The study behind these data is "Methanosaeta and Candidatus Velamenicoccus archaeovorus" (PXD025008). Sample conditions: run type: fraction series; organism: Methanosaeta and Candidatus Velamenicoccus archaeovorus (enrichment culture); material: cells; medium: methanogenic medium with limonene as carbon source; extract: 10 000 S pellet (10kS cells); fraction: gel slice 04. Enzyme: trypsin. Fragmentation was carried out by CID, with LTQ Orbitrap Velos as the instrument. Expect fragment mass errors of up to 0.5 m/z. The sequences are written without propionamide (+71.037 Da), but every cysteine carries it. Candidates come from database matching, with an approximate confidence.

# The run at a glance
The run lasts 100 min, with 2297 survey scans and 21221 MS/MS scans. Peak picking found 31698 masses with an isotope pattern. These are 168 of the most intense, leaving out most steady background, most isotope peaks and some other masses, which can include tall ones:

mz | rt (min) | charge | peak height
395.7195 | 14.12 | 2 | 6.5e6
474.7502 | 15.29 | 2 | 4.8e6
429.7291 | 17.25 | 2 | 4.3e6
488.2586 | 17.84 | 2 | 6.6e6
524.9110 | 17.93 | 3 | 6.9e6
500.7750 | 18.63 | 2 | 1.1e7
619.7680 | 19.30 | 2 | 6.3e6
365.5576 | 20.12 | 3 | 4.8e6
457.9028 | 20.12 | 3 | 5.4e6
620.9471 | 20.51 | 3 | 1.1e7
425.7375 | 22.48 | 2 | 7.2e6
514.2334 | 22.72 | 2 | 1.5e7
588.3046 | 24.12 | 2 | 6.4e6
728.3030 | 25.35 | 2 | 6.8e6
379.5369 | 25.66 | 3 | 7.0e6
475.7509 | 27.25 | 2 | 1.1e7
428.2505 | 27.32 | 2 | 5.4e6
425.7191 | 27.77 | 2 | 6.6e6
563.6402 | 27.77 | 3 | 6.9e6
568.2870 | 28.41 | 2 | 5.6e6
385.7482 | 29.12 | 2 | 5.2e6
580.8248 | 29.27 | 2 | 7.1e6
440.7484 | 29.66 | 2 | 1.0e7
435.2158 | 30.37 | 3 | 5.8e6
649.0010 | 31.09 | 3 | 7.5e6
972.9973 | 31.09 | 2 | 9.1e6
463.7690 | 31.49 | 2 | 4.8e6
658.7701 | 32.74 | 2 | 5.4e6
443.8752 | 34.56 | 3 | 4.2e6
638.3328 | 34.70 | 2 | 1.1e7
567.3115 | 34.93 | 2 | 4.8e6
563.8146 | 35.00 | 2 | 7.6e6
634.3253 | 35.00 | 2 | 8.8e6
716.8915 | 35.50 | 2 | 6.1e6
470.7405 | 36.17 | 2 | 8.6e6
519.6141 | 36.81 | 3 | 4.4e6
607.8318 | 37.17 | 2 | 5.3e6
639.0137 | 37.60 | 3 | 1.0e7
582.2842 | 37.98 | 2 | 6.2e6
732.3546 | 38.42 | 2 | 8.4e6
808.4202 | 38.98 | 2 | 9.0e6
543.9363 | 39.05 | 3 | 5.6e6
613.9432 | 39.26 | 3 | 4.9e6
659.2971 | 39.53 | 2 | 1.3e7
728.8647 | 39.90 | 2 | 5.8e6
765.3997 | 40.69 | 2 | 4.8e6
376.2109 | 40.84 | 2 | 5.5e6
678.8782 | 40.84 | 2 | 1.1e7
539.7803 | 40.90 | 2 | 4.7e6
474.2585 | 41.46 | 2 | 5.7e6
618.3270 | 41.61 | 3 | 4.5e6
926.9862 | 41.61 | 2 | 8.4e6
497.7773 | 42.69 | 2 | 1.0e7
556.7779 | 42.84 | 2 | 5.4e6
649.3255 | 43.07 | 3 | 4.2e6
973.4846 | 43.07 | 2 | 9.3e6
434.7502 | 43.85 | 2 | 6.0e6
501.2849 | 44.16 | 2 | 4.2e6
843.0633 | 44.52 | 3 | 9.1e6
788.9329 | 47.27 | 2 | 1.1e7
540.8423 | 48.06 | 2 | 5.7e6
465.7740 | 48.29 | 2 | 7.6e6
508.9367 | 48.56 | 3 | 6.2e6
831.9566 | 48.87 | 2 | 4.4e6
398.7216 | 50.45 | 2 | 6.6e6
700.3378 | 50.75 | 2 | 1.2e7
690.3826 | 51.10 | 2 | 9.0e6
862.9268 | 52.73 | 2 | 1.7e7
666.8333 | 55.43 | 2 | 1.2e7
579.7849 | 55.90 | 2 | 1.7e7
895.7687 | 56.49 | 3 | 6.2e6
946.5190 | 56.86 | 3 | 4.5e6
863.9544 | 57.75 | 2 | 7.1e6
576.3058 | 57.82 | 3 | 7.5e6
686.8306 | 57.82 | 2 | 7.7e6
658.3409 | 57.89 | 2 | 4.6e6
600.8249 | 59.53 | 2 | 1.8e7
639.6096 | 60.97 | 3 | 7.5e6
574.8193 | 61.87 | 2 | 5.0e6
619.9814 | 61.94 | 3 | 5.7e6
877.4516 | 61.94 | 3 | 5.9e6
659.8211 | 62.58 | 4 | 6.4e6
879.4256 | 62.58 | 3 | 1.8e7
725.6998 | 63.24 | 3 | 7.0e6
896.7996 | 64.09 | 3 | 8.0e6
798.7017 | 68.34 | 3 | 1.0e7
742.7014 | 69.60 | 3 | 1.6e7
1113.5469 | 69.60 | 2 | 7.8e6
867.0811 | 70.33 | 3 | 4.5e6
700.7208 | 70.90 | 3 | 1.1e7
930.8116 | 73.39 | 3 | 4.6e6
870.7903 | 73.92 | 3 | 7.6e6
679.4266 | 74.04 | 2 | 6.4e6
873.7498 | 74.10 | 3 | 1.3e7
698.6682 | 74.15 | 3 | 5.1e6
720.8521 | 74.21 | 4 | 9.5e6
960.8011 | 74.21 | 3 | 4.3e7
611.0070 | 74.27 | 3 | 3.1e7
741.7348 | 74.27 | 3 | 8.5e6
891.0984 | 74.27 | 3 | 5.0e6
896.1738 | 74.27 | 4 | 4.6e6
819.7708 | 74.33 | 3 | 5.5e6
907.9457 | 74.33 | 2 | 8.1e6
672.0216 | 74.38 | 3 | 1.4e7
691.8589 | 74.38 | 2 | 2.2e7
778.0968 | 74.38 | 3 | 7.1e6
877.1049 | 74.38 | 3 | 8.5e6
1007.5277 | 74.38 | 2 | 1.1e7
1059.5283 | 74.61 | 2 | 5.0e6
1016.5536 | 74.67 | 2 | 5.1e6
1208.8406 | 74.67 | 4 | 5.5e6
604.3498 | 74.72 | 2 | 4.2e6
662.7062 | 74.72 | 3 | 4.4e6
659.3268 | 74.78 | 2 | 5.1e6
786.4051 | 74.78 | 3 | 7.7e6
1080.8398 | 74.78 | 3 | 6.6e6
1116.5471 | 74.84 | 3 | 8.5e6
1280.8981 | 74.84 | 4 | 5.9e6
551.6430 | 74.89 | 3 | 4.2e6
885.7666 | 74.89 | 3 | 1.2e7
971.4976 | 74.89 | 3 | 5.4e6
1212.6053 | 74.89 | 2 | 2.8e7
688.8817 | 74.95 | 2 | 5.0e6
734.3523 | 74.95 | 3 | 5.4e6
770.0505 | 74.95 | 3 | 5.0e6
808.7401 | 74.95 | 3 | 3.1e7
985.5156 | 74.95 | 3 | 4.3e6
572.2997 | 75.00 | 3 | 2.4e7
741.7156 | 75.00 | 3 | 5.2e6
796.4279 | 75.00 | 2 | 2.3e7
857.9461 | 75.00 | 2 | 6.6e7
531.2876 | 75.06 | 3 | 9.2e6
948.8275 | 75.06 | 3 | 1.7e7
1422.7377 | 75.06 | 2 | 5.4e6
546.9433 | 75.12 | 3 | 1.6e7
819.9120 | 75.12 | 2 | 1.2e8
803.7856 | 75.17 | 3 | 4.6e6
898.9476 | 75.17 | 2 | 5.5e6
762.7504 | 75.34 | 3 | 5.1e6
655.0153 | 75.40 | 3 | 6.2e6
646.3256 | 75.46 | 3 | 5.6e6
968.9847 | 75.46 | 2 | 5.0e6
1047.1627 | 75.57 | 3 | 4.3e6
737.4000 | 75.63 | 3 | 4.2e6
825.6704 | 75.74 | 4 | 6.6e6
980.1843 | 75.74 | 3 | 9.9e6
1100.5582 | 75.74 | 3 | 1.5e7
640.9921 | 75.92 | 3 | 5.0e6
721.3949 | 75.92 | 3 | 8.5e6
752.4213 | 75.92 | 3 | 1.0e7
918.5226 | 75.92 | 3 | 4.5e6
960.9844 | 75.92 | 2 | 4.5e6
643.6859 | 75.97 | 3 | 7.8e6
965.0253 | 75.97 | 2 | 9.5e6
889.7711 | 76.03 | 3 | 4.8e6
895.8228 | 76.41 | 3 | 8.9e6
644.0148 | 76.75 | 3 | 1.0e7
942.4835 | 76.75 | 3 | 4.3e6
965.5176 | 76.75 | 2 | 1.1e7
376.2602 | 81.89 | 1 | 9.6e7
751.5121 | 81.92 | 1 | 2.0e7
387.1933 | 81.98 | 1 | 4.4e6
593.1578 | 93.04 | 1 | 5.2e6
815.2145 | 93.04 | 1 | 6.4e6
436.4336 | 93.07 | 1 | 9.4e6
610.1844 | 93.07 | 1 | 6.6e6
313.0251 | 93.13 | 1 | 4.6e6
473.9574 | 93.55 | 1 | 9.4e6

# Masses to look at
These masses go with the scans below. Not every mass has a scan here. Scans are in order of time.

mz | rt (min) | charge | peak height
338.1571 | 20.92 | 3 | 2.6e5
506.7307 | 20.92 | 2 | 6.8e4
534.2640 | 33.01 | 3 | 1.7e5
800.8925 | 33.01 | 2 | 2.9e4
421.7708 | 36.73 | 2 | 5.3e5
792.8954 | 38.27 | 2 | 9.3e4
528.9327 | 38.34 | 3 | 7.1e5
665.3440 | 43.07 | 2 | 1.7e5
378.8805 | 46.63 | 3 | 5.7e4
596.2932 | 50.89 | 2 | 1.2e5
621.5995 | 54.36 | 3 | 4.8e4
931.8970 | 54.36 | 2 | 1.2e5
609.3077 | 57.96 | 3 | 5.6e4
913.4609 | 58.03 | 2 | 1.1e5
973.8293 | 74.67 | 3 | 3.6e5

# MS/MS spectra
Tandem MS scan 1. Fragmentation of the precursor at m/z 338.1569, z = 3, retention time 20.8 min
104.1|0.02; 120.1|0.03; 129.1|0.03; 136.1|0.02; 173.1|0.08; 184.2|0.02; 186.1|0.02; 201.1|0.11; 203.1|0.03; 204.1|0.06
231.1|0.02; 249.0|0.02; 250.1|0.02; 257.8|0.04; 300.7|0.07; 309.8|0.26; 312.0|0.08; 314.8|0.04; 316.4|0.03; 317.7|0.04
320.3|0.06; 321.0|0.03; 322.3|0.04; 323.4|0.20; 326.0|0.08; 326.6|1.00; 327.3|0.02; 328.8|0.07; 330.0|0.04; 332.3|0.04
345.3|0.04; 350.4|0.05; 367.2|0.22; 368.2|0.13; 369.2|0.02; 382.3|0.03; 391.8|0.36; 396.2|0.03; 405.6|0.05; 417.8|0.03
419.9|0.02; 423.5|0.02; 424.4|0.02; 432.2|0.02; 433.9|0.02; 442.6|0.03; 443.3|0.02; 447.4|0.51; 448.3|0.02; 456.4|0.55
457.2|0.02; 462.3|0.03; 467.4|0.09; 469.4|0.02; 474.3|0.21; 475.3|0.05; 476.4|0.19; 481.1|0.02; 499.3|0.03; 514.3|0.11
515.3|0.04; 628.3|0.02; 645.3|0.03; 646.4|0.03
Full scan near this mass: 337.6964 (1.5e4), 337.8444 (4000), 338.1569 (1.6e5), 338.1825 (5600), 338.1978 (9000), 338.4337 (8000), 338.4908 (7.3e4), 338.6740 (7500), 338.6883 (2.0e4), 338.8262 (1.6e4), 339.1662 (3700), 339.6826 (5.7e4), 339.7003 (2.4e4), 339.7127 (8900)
What each peak is: y2 at 204.1, y3 at 367.2, y4 at 514.3, y4(2+) at 257.8, y5 at 645.3, y5(2+) at 323.4, y6(2+) at 391.8, y7(2+) at 456.4, b4 at 499.3, b5 at 646.4, y7-H2O(2+) at 447.4, a2 at 203.1, F immonium at 120.1, Y immonium at 136.1, y4 isotope at 515.3
Matches:
* TEHMFYGK: 99%

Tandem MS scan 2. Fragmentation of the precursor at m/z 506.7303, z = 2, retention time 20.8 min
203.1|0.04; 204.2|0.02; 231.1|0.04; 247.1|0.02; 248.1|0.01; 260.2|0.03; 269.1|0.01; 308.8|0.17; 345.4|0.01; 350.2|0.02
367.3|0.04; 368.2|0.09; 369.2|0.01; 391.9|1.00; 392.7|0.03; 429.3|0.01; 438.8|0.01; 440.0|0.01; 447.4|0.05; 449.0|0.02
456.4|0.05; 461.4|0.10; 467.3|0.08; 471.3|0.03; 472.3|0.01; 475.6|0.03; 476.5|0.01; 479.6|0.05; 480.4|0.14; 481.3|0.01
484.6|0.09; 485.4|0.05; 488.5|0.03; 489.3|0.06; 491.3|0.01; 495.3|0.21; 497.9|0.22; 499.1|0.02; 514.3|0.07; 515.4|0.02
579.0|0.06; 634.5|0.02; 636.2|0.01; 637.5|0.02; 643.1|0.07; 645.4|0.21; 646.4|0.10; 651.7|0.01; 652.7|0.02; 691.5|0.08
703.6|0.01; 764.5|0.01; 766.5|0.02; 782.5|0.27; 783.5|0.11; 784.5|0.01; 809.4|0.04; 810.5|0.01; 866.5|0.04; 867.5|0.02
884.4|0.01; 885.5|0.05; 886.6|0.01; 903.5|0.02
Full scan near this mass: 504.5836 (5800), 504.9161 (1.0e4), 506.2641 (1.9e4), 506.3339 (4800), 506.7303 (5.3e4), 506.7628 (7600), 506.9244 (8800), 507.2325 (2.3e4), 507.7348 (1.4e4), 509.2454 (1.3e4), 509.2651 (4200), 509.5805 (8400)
Same neutral mass as scan 1, at another charge and at about the same time. Shared peaks include that scan's b5, y2, y3, y4, y5, y6(2+) and y7(2+).
What each peak is: y2 at 204.2, y3 at 367.3, y4 at 514.3, y5 at 645.4, y6 at 782.5, y6(2+) at 391.9, y7(2+) at 456.4, b2 at 231.1, b3 at 368.2, b5 at 646.4, b6 at 809.4, b7 at 866.5, a4 at 471.3, p-H2O(2+) at 497.9, b3 isotope at 369.2, y4 isotope at 515.4, y6 isotope at 783.5, b6 isotope at 810.5, b7 isotope at 867.5
Matches:
* TEHMFYGK: 99%

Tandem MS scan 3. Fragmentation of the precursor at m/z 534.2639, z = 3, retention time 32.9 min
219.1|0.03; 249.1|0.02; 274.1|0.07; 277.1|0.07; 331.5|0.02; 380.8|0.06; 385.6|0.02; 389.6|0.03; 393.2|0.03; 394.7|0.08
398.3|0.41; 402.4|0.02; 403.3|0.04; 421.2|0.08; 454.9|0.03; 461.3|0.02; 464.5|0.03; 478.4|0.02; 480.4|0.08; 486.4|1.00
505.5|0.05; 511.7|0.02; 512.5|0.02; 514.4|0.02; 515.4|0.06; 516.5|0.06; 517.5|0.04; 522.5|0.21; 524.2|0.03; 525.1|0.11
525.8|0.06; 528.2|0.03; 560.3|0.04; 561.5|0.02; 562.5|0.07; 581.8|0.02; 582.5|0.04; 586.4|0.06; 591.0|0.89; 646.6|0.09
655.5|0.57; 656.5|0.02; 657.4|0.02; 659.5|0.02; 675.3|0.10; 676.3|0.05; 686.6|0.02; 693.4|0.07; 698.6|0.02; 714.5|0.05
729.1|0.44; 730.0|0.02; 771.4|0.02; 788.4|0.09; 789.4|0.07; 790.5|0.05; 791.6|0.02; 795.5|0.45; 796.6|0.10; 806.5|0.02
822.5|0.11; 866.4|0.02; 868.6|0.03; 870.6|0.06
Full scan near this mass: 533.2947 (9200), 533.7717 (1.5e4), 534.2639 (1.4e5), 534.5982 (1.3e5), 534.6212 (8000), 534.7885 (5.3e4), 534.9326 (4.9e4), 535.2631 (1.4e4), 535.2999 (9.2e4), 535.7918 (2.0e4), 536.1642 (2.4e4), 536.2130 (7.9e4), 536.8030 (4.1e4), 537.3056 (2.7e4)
What each peak is: y7 at 795.5, y7(2+) at 398.3, y8(2+) at 454.9, y9(2+) at 505.5, y10(2+) at 562.5, y11(2+) at 591.0, y12(2+) at 655.5, y13(2+) at 729.1, y13(3+) at 486.4, b4 at 421.2, b7 at 693.4, b8 at 806.5, y12-H2O(2+) at 646.6, b3-H2O at 274.1, b7-H2O at 675.3, b8-H2O at 788.4, b7-H2O isotope at 676.3, y7 isotope at 796.6
Matches:
* GSFEGNTIPAVPM[+15.9949]HK: 99%

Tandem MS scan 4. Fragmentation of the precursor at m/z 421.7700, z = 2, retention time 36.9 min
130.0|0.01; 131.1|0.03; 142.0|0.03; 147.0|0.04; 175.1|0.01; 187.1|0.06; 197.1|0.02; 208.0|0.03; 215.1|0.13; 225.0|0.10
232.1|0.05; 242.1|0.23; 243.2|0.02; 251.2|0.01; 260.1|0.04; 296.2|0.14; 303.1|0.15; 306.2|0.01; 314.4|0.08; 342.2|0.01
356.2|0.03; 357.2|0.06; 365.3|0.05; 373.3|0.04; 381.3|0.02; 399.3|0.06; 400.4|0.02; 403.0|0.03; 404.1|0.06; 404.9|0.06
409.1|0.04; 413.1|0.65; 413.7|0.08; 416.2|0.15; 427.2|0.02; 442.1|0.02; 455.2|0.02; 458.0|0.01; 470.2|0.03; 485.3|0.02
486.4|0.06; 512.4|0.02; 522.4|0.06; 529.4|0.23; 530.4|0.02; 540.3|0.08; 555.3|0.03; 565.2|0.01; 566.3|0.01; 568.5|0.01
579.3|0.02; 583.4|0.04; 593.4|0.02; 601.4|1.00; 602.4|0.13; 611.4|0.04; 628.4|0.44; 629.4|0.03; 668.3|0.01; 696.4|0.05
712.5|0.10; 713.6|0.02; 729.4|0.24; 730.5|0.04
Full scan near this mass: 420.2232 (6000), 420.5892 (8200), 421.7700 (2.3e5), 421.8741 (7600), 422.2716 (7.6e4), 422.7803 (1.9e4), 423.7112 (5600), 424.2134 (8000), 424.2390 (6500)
What each peak is: y1 at 147.0, y2 at 260.1, y3 at 373.3, y4 at 486.4, y5 at 601.4, y6 at 729.4, y6(2+) at 365.3, b2 at 242.1, b3 at 357.2, b4 at 470.2, b6 at 696.4, y6-NH3 at 712.5, b2-NH3 at 225.0, a5 at 555.3, p-H2O(2+) at 413.1, p-NH3(2+) at 413.7, y5 isotope at 602.4, y6-NH3 isotope at 713.6, y6 isotope at 730.5
Matches:
* LQDILIK: 99%

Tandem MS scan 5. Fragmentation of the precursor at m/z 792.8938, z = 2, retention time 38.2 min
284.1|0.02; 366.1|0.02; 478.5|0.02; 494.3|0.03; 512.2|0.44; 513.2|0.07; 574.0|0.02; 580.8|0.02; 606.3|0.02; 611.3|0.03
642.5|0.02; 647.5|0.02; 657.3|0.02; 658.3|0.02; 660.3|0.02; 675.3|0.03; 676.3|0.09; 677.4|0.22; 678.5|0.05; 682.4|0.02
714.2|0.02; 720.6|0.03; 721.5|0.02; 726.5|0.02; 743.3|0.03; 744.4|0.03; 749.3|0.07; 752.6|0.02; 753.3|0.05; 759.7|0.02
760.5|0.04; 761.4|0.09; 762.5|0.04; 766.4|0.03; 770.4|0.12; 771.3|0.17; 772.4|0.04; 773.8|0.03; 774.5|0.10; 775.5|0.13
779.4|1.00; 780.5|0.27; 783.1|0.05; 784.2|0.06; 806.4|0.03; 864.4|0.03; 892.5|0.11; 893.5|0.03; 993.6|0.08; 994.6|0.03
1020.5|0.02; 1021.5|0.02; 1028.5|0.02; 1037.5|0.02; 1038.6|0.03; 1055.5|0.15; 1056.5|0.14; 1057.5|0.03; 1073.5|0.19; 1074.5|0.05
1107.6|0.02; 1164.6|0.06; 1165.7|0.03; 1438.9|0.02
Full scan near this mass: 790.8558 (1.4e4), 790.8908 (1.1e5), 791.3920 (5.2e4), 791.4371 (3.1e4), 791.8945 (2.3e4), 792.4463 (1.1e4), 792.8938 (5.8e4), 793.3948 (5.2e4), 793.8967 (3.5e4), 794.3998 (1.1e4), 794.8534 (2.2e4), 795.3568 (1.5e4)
What each peak is: y2 at 284.1, y4 at 512.2, y5 at 611.3, y6 at 682.4, y7 at 779.4, y8 at 892.5, y9 at 993.6, y11 at 1164.6, b8 at 806.4, b11 at 1073.5, y7-H2O at 761.4, b7-H2O at 675.3, b7-NH3 at 676.3, b11-H2O at 1055.5, y4 isotope at 513.2, y7-H2O isotope at 762.5, y7 isotope at 780.5, y8 isotope at 893.5, y9 isotope at 994.6, b11 isotope at 1074.5, y11 isotope at 1165.7
Matches:
* GSFEGNTIPAVPMHK: 99%

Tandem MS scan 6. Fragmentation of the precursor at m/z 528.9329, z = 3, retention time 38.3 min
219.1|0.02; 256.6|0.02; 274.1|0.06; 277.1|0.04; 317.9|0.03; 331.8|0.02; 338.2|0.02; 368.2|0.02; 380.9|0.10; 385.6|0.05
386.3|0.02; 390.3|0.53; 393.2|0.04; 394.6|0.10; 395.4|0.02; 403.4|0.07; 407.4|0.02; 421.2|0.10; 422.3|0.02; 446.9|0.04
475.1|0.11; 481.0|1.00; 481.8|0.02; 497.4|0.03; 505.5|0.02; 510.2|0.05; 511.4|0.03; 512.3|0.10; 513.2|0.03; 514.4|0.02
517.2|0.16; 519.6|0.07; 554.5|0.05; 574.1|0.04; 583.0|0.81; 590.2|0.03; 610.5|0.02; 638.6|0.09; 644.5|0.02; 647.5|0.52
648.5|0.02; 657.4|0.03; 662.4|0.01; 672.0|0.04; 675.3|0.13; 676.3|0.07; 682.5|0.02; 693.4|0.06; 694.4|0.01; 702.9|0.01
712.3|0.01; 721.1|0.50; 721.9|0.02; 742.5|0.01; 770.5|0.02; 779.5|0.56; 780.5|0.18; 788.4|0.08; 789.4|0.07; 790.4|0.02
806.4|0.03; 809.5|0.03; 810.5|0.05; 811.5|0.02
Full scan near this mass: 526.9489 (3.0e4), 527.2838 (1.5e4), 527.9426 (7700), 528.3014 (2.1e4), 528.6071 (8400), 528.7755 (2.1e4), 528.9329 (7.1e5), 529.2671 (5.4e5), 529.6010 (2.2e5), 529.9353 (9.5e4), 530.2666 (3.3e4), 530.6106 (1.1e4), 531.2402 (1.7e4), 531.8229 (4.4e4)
The same neutral mass as scan 5, at another charge and at about the same time. Shared peaks include scan 5's b8, y4 and y7.
What each peak is: y4 at 512.3, y7 at 779.5, y7(2+) at 390.3, y8(2+) at 446.9, y9(2+) at 497.4, y10(2+) at 554.5, y11(2+) at 583.0, y12(2+) at 647.5, y13(2+) at 721.1, y13(3+) at 481.0, b4 at 421.2, b7 at 693.4, b8 at 806.4, y13-H2O(3+) at 475.1, b3-H2O at 274.1, b7-H2O at 675.3, b8-H2O at 788.4, b8-H2O(2+) at 394.6, y12-H2O(2+) or y12-NH3(2+) at 638.6, b4 isotope at 422.3, y4 isotope at 513.2, b7-H2O isotope at 676.3, b7 isotope at 694.4, y7 isotope at 780.5
Matches:
* GSFEGNTIPAVPMHK: 99%

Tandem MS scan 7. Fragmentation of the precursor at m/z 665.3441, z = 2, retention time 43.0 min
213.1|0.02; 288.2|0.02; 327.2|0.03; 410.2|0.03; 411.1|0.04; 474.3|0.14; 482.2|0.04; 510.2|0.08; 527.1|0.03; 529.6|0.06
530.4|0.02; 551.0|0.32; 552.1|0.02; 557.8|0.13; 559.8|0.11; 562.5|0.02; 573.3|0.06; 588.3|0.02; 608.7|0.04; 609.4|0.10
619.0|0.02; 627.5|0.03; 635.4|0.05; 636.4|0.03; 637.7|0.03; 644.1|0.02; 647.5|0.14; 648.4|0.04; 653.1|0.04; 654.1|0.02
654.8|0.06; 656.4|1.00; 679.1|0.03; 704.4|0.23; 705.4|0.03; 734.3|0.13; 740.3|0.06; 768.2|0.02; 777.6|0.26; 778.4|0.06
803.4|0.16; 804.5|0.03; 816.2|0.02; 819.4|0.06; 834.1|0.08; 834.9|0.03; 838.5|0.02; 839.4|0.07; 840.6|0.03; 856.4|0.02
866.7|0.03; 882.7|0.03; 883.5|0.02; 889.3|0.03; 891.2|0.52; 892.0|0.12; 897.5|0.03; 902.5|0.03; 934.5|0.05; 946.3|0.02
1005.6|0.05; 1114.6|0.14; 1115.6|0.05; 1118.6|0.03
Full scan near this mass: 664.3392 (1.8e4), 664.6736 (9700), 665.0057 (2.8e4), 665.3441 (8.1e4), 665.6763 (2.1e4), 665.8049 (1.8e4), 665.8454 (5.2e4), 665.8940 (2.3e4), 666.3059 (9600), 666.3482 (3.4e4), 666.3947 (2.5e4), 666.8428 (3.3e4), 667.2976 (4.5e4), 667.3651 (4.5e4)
What each peak is: y2 at 288.2, y4 at 474.3, y5 at 573.3, y6 at 704.4, y7 at 803.4, y8 at 902.5, y10 at 1114.6, y10(2+) at 557.8, b8 at 856.4, b4-H2O at 410.2, b4-NH3 at 411.1, b5-NH3 at 510.2, b6-NH3 at 609.4, b7-NH3 at 740.3, b8-NH3 at 839.4, p-H2O(2+) at 656.4, y6 isotope at 705.4, y7 isotope at 804.5, y10 isotope at 1115.6
Matches:
* QSPDVVMVGEIR: 99%

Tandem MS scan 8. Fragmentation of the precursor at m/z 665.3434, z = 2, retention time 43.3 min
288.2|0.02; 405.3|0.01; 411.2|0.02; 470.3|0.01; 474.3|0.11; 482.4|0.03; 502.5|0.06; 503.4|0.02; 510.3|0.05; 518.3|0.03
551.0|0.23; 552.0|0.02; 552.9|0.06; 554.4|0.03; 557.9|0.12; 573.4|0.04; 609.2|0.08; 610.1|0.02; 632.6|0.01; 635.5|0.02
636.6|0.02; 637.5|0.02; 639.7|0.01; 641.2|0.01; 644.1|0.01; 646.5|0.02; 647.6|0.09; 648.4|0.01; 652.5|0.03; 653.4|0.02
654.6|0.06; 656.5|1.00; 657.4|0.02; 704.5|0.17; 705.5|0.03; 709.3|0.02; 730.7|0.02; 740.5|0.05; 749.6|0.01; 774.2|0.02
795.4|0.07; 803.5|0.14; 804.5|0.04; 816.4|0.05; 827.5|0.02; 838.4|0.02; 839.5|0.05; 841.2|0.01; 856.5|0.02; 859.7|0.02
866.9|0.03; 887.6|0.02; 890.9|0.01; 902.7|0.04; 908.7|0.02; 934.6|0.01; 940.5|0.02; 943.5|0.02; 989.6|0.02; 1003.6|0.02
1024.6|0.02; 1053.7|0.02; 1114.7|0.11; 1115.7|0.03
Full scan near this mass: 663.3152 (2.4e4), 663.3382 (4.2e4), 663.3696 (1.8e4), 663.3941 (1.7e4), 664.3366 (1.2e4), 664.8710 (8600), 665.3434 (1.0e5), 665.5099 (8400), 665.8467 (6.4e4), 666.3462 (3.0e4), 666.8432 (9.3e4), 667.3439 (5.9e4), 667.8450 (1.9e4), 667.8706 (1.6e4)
Same precursor as scan 7 and at about the same time. Recurring here: that scan's y2, y4, y5, y6, y7, y8, y10 and y10(2+).
What each peak is: y2 at 288.2, y4 at 474.3, y5 at 573.4, y6 at 704.5, y7 at 803.5, y8 at 902.7, y10 at 1114.7, y10(2+) at 557.9, b8 at 856.5, b4-NH3 at 411.2, b5-NH3 at 510.3, b7-NH3 at 740.5, b8-H2O at 838.4, b8-NH3 at 839.5, p-H2O(2+) at 656.5, y6 isotope at 705.5, y7 isotope at 804.5, y10 isotope at 1115.7
Matches:
* QSPDVVMVGEIR: 99%

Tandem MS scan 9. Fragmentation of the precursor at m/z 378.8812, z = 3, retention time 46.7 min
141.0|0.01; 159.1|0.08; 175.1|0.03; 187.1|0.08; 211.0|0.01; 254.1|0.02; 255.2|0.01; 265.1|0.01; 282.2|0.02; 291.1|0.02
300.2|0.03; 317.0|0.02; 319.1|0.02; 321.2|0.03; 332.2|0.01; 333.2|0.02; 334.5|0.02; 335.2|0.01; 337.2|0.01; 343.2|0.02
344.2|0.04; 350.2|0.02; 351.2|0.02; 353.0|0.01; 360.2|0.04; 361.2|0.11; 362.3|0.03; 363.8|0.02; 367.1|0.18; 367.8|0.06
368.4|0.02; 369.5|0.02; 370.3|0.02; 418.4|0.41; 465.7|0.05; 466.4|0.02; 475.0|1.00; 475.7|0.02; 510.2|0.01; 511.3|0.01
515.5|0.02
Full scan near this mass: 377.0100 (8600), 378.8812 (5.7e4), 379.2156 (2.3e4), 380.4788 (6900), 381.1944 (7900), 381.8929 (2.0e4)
What each peak is: y1 at 175.1, y6(2+) at 367.8, y7(2+) at 418.4, y8(2+) at 475.0, b2 at 187.1, b3 at 300.2, b3-H2O at 282.2, a2 at 159.1
Matches:
* DALTGLFNKR: 95%

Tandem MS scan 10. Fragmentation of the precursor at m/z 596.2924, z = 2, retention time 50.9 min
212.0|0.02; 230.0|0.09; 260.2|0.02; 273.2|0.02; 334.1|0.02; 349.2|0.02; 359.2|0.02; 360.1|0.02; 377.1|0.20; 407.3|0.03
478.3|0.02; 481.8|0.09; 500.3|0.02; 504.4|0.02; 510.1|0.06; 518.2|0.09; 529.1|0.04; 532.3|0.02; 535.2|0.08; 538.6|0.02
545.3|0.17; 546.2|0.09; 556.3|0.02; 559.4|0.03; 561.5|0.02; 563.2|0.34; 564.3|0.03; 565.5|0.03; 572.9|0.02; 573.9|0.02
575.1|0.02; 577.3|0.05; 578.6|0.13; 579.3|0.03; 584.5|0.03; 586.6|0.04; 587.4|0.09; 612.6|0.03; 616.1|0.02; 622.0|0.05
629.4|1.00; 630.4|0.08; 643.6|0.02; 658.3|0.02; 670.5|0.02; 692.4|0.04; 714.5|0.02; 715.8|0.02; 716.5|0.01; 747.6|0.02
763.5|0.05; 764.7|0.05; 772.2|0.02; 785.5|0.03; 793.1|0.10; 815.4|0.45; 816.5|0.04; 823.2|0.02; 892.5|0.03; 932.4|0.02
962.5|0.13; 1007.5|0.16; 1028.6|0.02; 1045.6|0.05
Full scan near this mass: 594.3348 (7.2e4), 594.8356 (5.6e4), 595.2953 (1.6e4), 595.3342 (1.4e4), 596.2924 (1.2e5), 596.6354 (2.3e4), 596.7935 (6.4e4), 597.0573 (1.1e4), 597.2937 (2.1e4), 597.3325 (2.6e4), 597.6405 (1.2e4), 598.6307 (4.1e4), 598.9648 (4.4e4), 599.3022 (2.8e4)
What each peak is: y5 at 532.3, y6 at 629.4, y7 at 815.4, y8 at 962.5, y8(2+) at 481.8, b2 at 230.0, b3 at 377.1, b4 at 563.2, b8 at 932.4, b3-NH3 at 360.1, b4-H2O at 545.3, a3 at 349.2, a4 at 535.2, p-H2O(2+) at 587.4, b4 isotope at 564.3, y6 isotope at 630.4, y7 isotope at 816.5
Matches:
* DNFWPSNAIK: 99%

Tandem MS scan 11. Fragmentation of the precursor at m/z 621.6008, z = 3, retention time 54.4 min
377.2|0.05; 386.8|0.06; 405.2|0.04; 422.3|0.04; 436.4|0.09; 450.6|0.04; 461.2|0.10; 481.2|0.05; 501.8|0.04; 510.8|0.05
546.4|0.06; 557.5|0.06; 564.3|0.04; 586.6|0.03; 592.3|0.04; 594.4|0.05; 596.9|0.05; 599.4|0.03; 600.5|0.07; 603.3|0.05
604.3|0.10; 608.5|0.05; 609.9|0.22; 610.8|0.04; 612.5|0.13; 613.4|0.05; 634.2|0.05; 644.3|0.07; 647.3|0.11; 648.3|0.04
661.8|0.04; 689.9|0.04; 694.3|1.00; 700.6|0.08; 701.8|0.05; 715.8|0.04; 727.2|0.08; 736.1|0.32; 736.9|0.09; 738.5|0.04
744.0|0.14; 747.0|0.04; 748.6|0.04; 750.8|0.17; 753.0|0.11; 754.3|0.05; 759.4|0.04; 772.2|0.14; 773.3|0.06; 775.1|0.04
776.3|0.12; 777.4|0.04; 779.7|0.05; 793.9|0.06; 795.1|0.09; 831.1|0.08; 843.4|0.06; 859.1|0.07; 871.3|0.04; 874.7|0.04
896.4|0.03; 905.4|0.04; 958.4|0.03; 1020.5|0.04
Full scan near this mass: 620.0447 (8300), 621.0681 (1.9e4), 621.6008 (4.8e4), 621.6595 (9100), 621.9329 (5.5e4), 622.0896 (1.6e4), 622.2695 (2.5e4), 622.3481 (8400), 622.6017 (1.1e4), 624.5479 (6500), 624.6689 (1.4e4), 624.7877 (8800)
What each peak is: y3 at 461.2, y4 at 647.3, y5 at 776.3, y6 at 905.4, y7 at 1020.5, y7(2+) at 510.8, b4 at 481.2, b5 at 644.3, b6 at 772.2, b7 at 843.4, b8 at 958.4, b12(2+) at 795.1, b6-H2O at 754.3, y4 isotope at 648.3, y5 isotope at 777.4
Matches:
* TTDYYQADEEWWQK: 99%

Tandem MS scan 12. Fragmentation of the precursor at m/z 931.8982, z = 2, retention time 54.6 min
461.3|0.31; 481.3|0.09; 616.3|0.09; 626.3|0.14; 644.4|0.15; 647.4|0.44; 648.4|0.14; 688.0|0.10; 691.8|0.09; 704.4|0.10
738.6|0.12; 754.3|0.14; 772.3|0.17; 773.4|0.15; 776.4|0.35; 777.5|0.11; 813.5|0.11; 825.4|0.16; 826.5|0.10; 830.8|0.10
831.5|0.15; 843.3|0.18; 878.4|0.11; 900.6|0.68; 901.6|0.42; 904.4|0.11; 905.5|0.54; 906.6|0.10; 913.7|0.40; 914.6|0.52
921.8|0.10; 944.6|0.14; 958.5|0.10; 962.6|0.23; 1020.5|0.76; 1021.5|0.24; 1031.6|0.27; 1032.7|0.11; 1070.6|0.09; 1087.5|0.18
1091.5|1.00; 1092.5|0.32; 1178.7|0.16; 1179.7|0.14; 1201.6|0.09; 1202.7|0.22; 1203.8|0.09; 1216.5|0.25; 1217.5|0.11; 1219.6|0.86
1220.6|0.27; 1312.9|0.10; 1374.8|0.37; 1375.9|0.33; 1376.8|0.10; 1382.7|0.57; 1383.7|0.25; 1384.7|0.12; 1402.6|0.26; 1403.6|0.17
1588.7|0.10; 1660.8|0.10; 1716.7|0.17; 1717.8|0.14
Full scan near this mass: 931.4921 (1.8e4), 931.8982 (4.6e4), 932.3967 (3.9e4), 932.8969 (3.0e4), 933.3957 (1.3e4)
Same neutral mass as scan 11, in a different charge state and at about the same time. Recurring here: that scan's b6, b7, b8, y3, y4, y5, y6 and y7.
What each peak is: y3 at 461.3, y4 at 647.4, y5 at 776.4, y6 at 905.5, y7 at 1020.5, y8 at 1091.5, y9 at 1219.6, y10 at 1382.7, y10(2+) at 691.8, y12 at 1660.8, b4 at 481.3, b5 at 644.4, b6 at 772.3, b7 at 843.3, b8 at 958.5, b9 at 1087.5, b10 at 1216.5, b11 at 1402.6, b12 at 1588.7, b13 at 1716.7, b5-H2O at 626.3, b6-H2O at 754.3, b7-H2O at 825.4, a5 at 616.3, y4 isotope at 648.4, y5 isotope at 777.5, b7-H2O isotope at 826.5, y6 isotope at 906.6, y7 isotope at 1021.5, y8 isotope at 1092.5, b10 isotope at 1217.5, y9 isotope at 1220.6, y10 isotope at 1383.7, b11 isotope at 1403.6, b13 isotope at 1717.8
Matches:
* TTDYYQADEEWWQK: 99%

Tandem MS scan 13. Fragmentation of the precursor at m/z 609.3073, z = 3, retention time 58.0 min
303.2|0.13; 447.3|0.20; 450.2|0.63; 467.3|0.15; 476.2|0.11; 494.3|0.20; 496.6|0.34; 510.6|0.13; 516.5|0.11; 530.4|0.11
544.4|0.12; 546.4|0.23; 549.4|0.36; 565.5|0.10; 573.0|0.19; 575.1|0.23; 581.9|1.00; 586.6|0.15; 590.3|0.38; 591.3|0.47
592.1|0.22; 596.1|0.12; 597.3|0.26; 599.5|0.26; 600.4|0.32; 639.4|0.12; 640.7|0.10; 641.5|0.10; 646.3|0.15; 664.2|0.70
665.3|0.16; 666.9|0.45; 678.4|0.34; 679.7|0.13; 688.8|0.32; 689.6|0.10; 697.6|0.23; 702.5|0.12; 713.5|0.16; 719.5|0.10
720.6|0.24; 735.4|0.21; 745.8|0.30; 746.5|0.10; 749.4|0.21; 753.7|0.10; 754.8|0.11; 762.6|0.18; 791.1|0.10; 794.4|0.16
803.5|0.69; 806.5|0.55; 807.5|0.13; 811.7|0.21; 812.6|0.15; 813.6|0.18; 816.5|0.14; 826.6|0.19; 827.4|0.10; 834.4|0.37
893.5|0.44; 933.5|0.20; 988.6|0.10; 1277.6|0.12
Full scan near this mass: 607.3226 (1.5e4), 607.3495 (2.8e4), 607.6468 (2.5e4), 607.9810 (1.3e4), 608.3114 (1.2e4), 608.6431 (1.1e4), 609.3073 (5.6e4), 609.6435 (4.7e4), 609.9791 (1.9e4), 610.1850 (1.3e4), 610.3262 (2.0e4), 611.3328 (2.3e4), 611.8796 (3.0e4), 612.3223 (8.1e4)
What each peak is: y2 at 303.2, y3 at 450.2, y4 at 549.4, y5 at 678.4, y6 at 749.4, y7 at 806.5, y8 at 893.5, y8(2+) at 447.3, y9(2+) at 496.6, y10(2+) at 546.4, y11(2+) at 581.9, y13(2+) at 666.9, y14(2+) at 702.5, y15(2+) at 745.8, y16(2+) at 803.5, b5 at 494.3, b7 at 664.2, b8 at 735.4, b9 at 834.4, b10 at 933.5, b10(2+) at 467.3, b13(2+) at 575.1, b14 at 1277.6, b14(2+) at 639.4, b15(2+) at 688.8, b16(2+) at 762.6, b17(2+) at 826.6, y11-H2O(2+) at 573.0, b5-H2O at 476.2, b7-H2O at 646.3, b12-H2O(2+) at 530.4, b7 isotope at 665.3, y7 isotope at 807.5
Matches:
* GYDSAGIAVVSGAEVFQR: 99%

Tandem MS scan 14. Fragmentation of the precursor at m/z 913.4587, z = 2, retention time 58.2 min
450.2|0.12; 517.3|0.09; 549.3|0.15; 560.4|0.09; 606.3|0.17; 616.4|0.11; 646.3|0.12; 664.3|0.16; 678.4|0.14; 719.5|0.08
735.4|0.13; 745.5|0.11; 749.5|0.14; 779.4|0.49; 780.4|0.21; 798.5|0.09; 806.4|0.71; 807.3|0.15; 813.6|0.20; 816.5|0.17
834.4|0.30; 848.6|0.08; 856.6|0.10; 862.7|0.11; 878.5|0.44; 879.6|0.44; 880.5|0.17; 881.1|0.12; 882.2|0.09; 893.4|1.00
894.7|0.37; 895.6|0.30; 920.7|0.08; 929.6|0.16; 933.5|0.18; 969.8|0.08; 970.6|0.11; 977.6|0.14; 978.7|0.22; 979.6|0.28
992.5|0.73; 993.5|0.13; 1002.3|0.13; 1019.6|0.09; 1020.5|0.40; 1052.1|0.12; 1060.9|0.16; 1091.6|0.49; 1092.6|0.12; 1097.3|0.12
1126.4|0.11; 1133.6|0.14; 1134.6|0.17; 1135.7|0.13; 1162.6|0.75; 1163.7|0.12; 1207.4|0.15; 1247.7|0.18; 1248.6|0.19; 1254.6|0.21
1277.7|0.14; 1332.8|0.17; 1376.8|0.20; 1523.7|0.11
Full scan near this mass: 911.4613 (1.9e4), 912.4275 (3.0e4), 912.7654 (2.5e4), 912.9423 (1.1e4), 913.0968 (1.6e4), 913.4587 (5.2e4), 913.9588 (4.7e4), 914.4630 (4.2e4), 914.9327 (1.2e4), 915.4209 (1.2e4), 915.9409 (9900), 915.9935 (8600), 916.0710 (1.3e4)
Same neutral mass as scan 13, at another charge and at about the same time. Recurring here: that scan's b10, b14, y3, y4, y5, y6, y7 and y8.
What each peak is: y3 at 450.2, y4 at 549.3, y5 at 678.4, y6 at 749.5, y7 at 806.4, y8 at 893.4, y9 at 992.5, y10 at 1091.6, y11 at 1162.6, y13 at 1332.8, b7 at 664.3, b8 at 735.4, b9 at 834.4, b10 at 933.5, b11 at 1020.5, b14 at 1277.7, b15 at 1376.8, b16 at 1523.7, b7-H2O at 646.3, b9-H2O at 816.5, y7 isotope at 807.3, y9 isotope at 993.5, y10 isotope at 1092.6, y11 isotope at 1163.7
Matches:
* GYDSAGIAVVSGAEVFQR: 99%

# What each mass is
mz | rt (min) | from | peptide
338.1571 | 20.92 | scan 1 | TEHMFYGK
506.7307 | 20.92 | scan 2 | TEHMFYGK
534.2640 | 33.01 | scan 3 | GSFEGNTIPAVPM[+15.9949]HK
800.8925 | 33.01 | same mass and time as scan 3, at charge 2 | GSFEGNTIPAVPM[+15.9949]HK
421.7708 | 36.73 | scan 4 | LQDILIK
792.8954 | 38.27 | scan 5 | GSFEGNTIPAVPMHK
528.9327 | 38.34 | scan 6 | GSFEGNTIPAVPMHK
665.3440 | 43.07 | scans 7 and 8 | QSPDVVMVGEIR
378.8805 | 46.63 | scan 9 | DALTGLFNKR
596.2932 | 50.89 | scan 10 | DNFWPSNAIK
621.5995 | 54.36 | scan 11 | TTDYYQADEEWWQK
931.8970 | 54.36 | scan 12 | TTDYYQADEEWWQK
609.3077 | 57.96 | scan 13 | GYDSAGIAVVSGAEVFQR
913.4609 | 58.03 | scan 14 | GYDSAGIAVVSGAEVFQR
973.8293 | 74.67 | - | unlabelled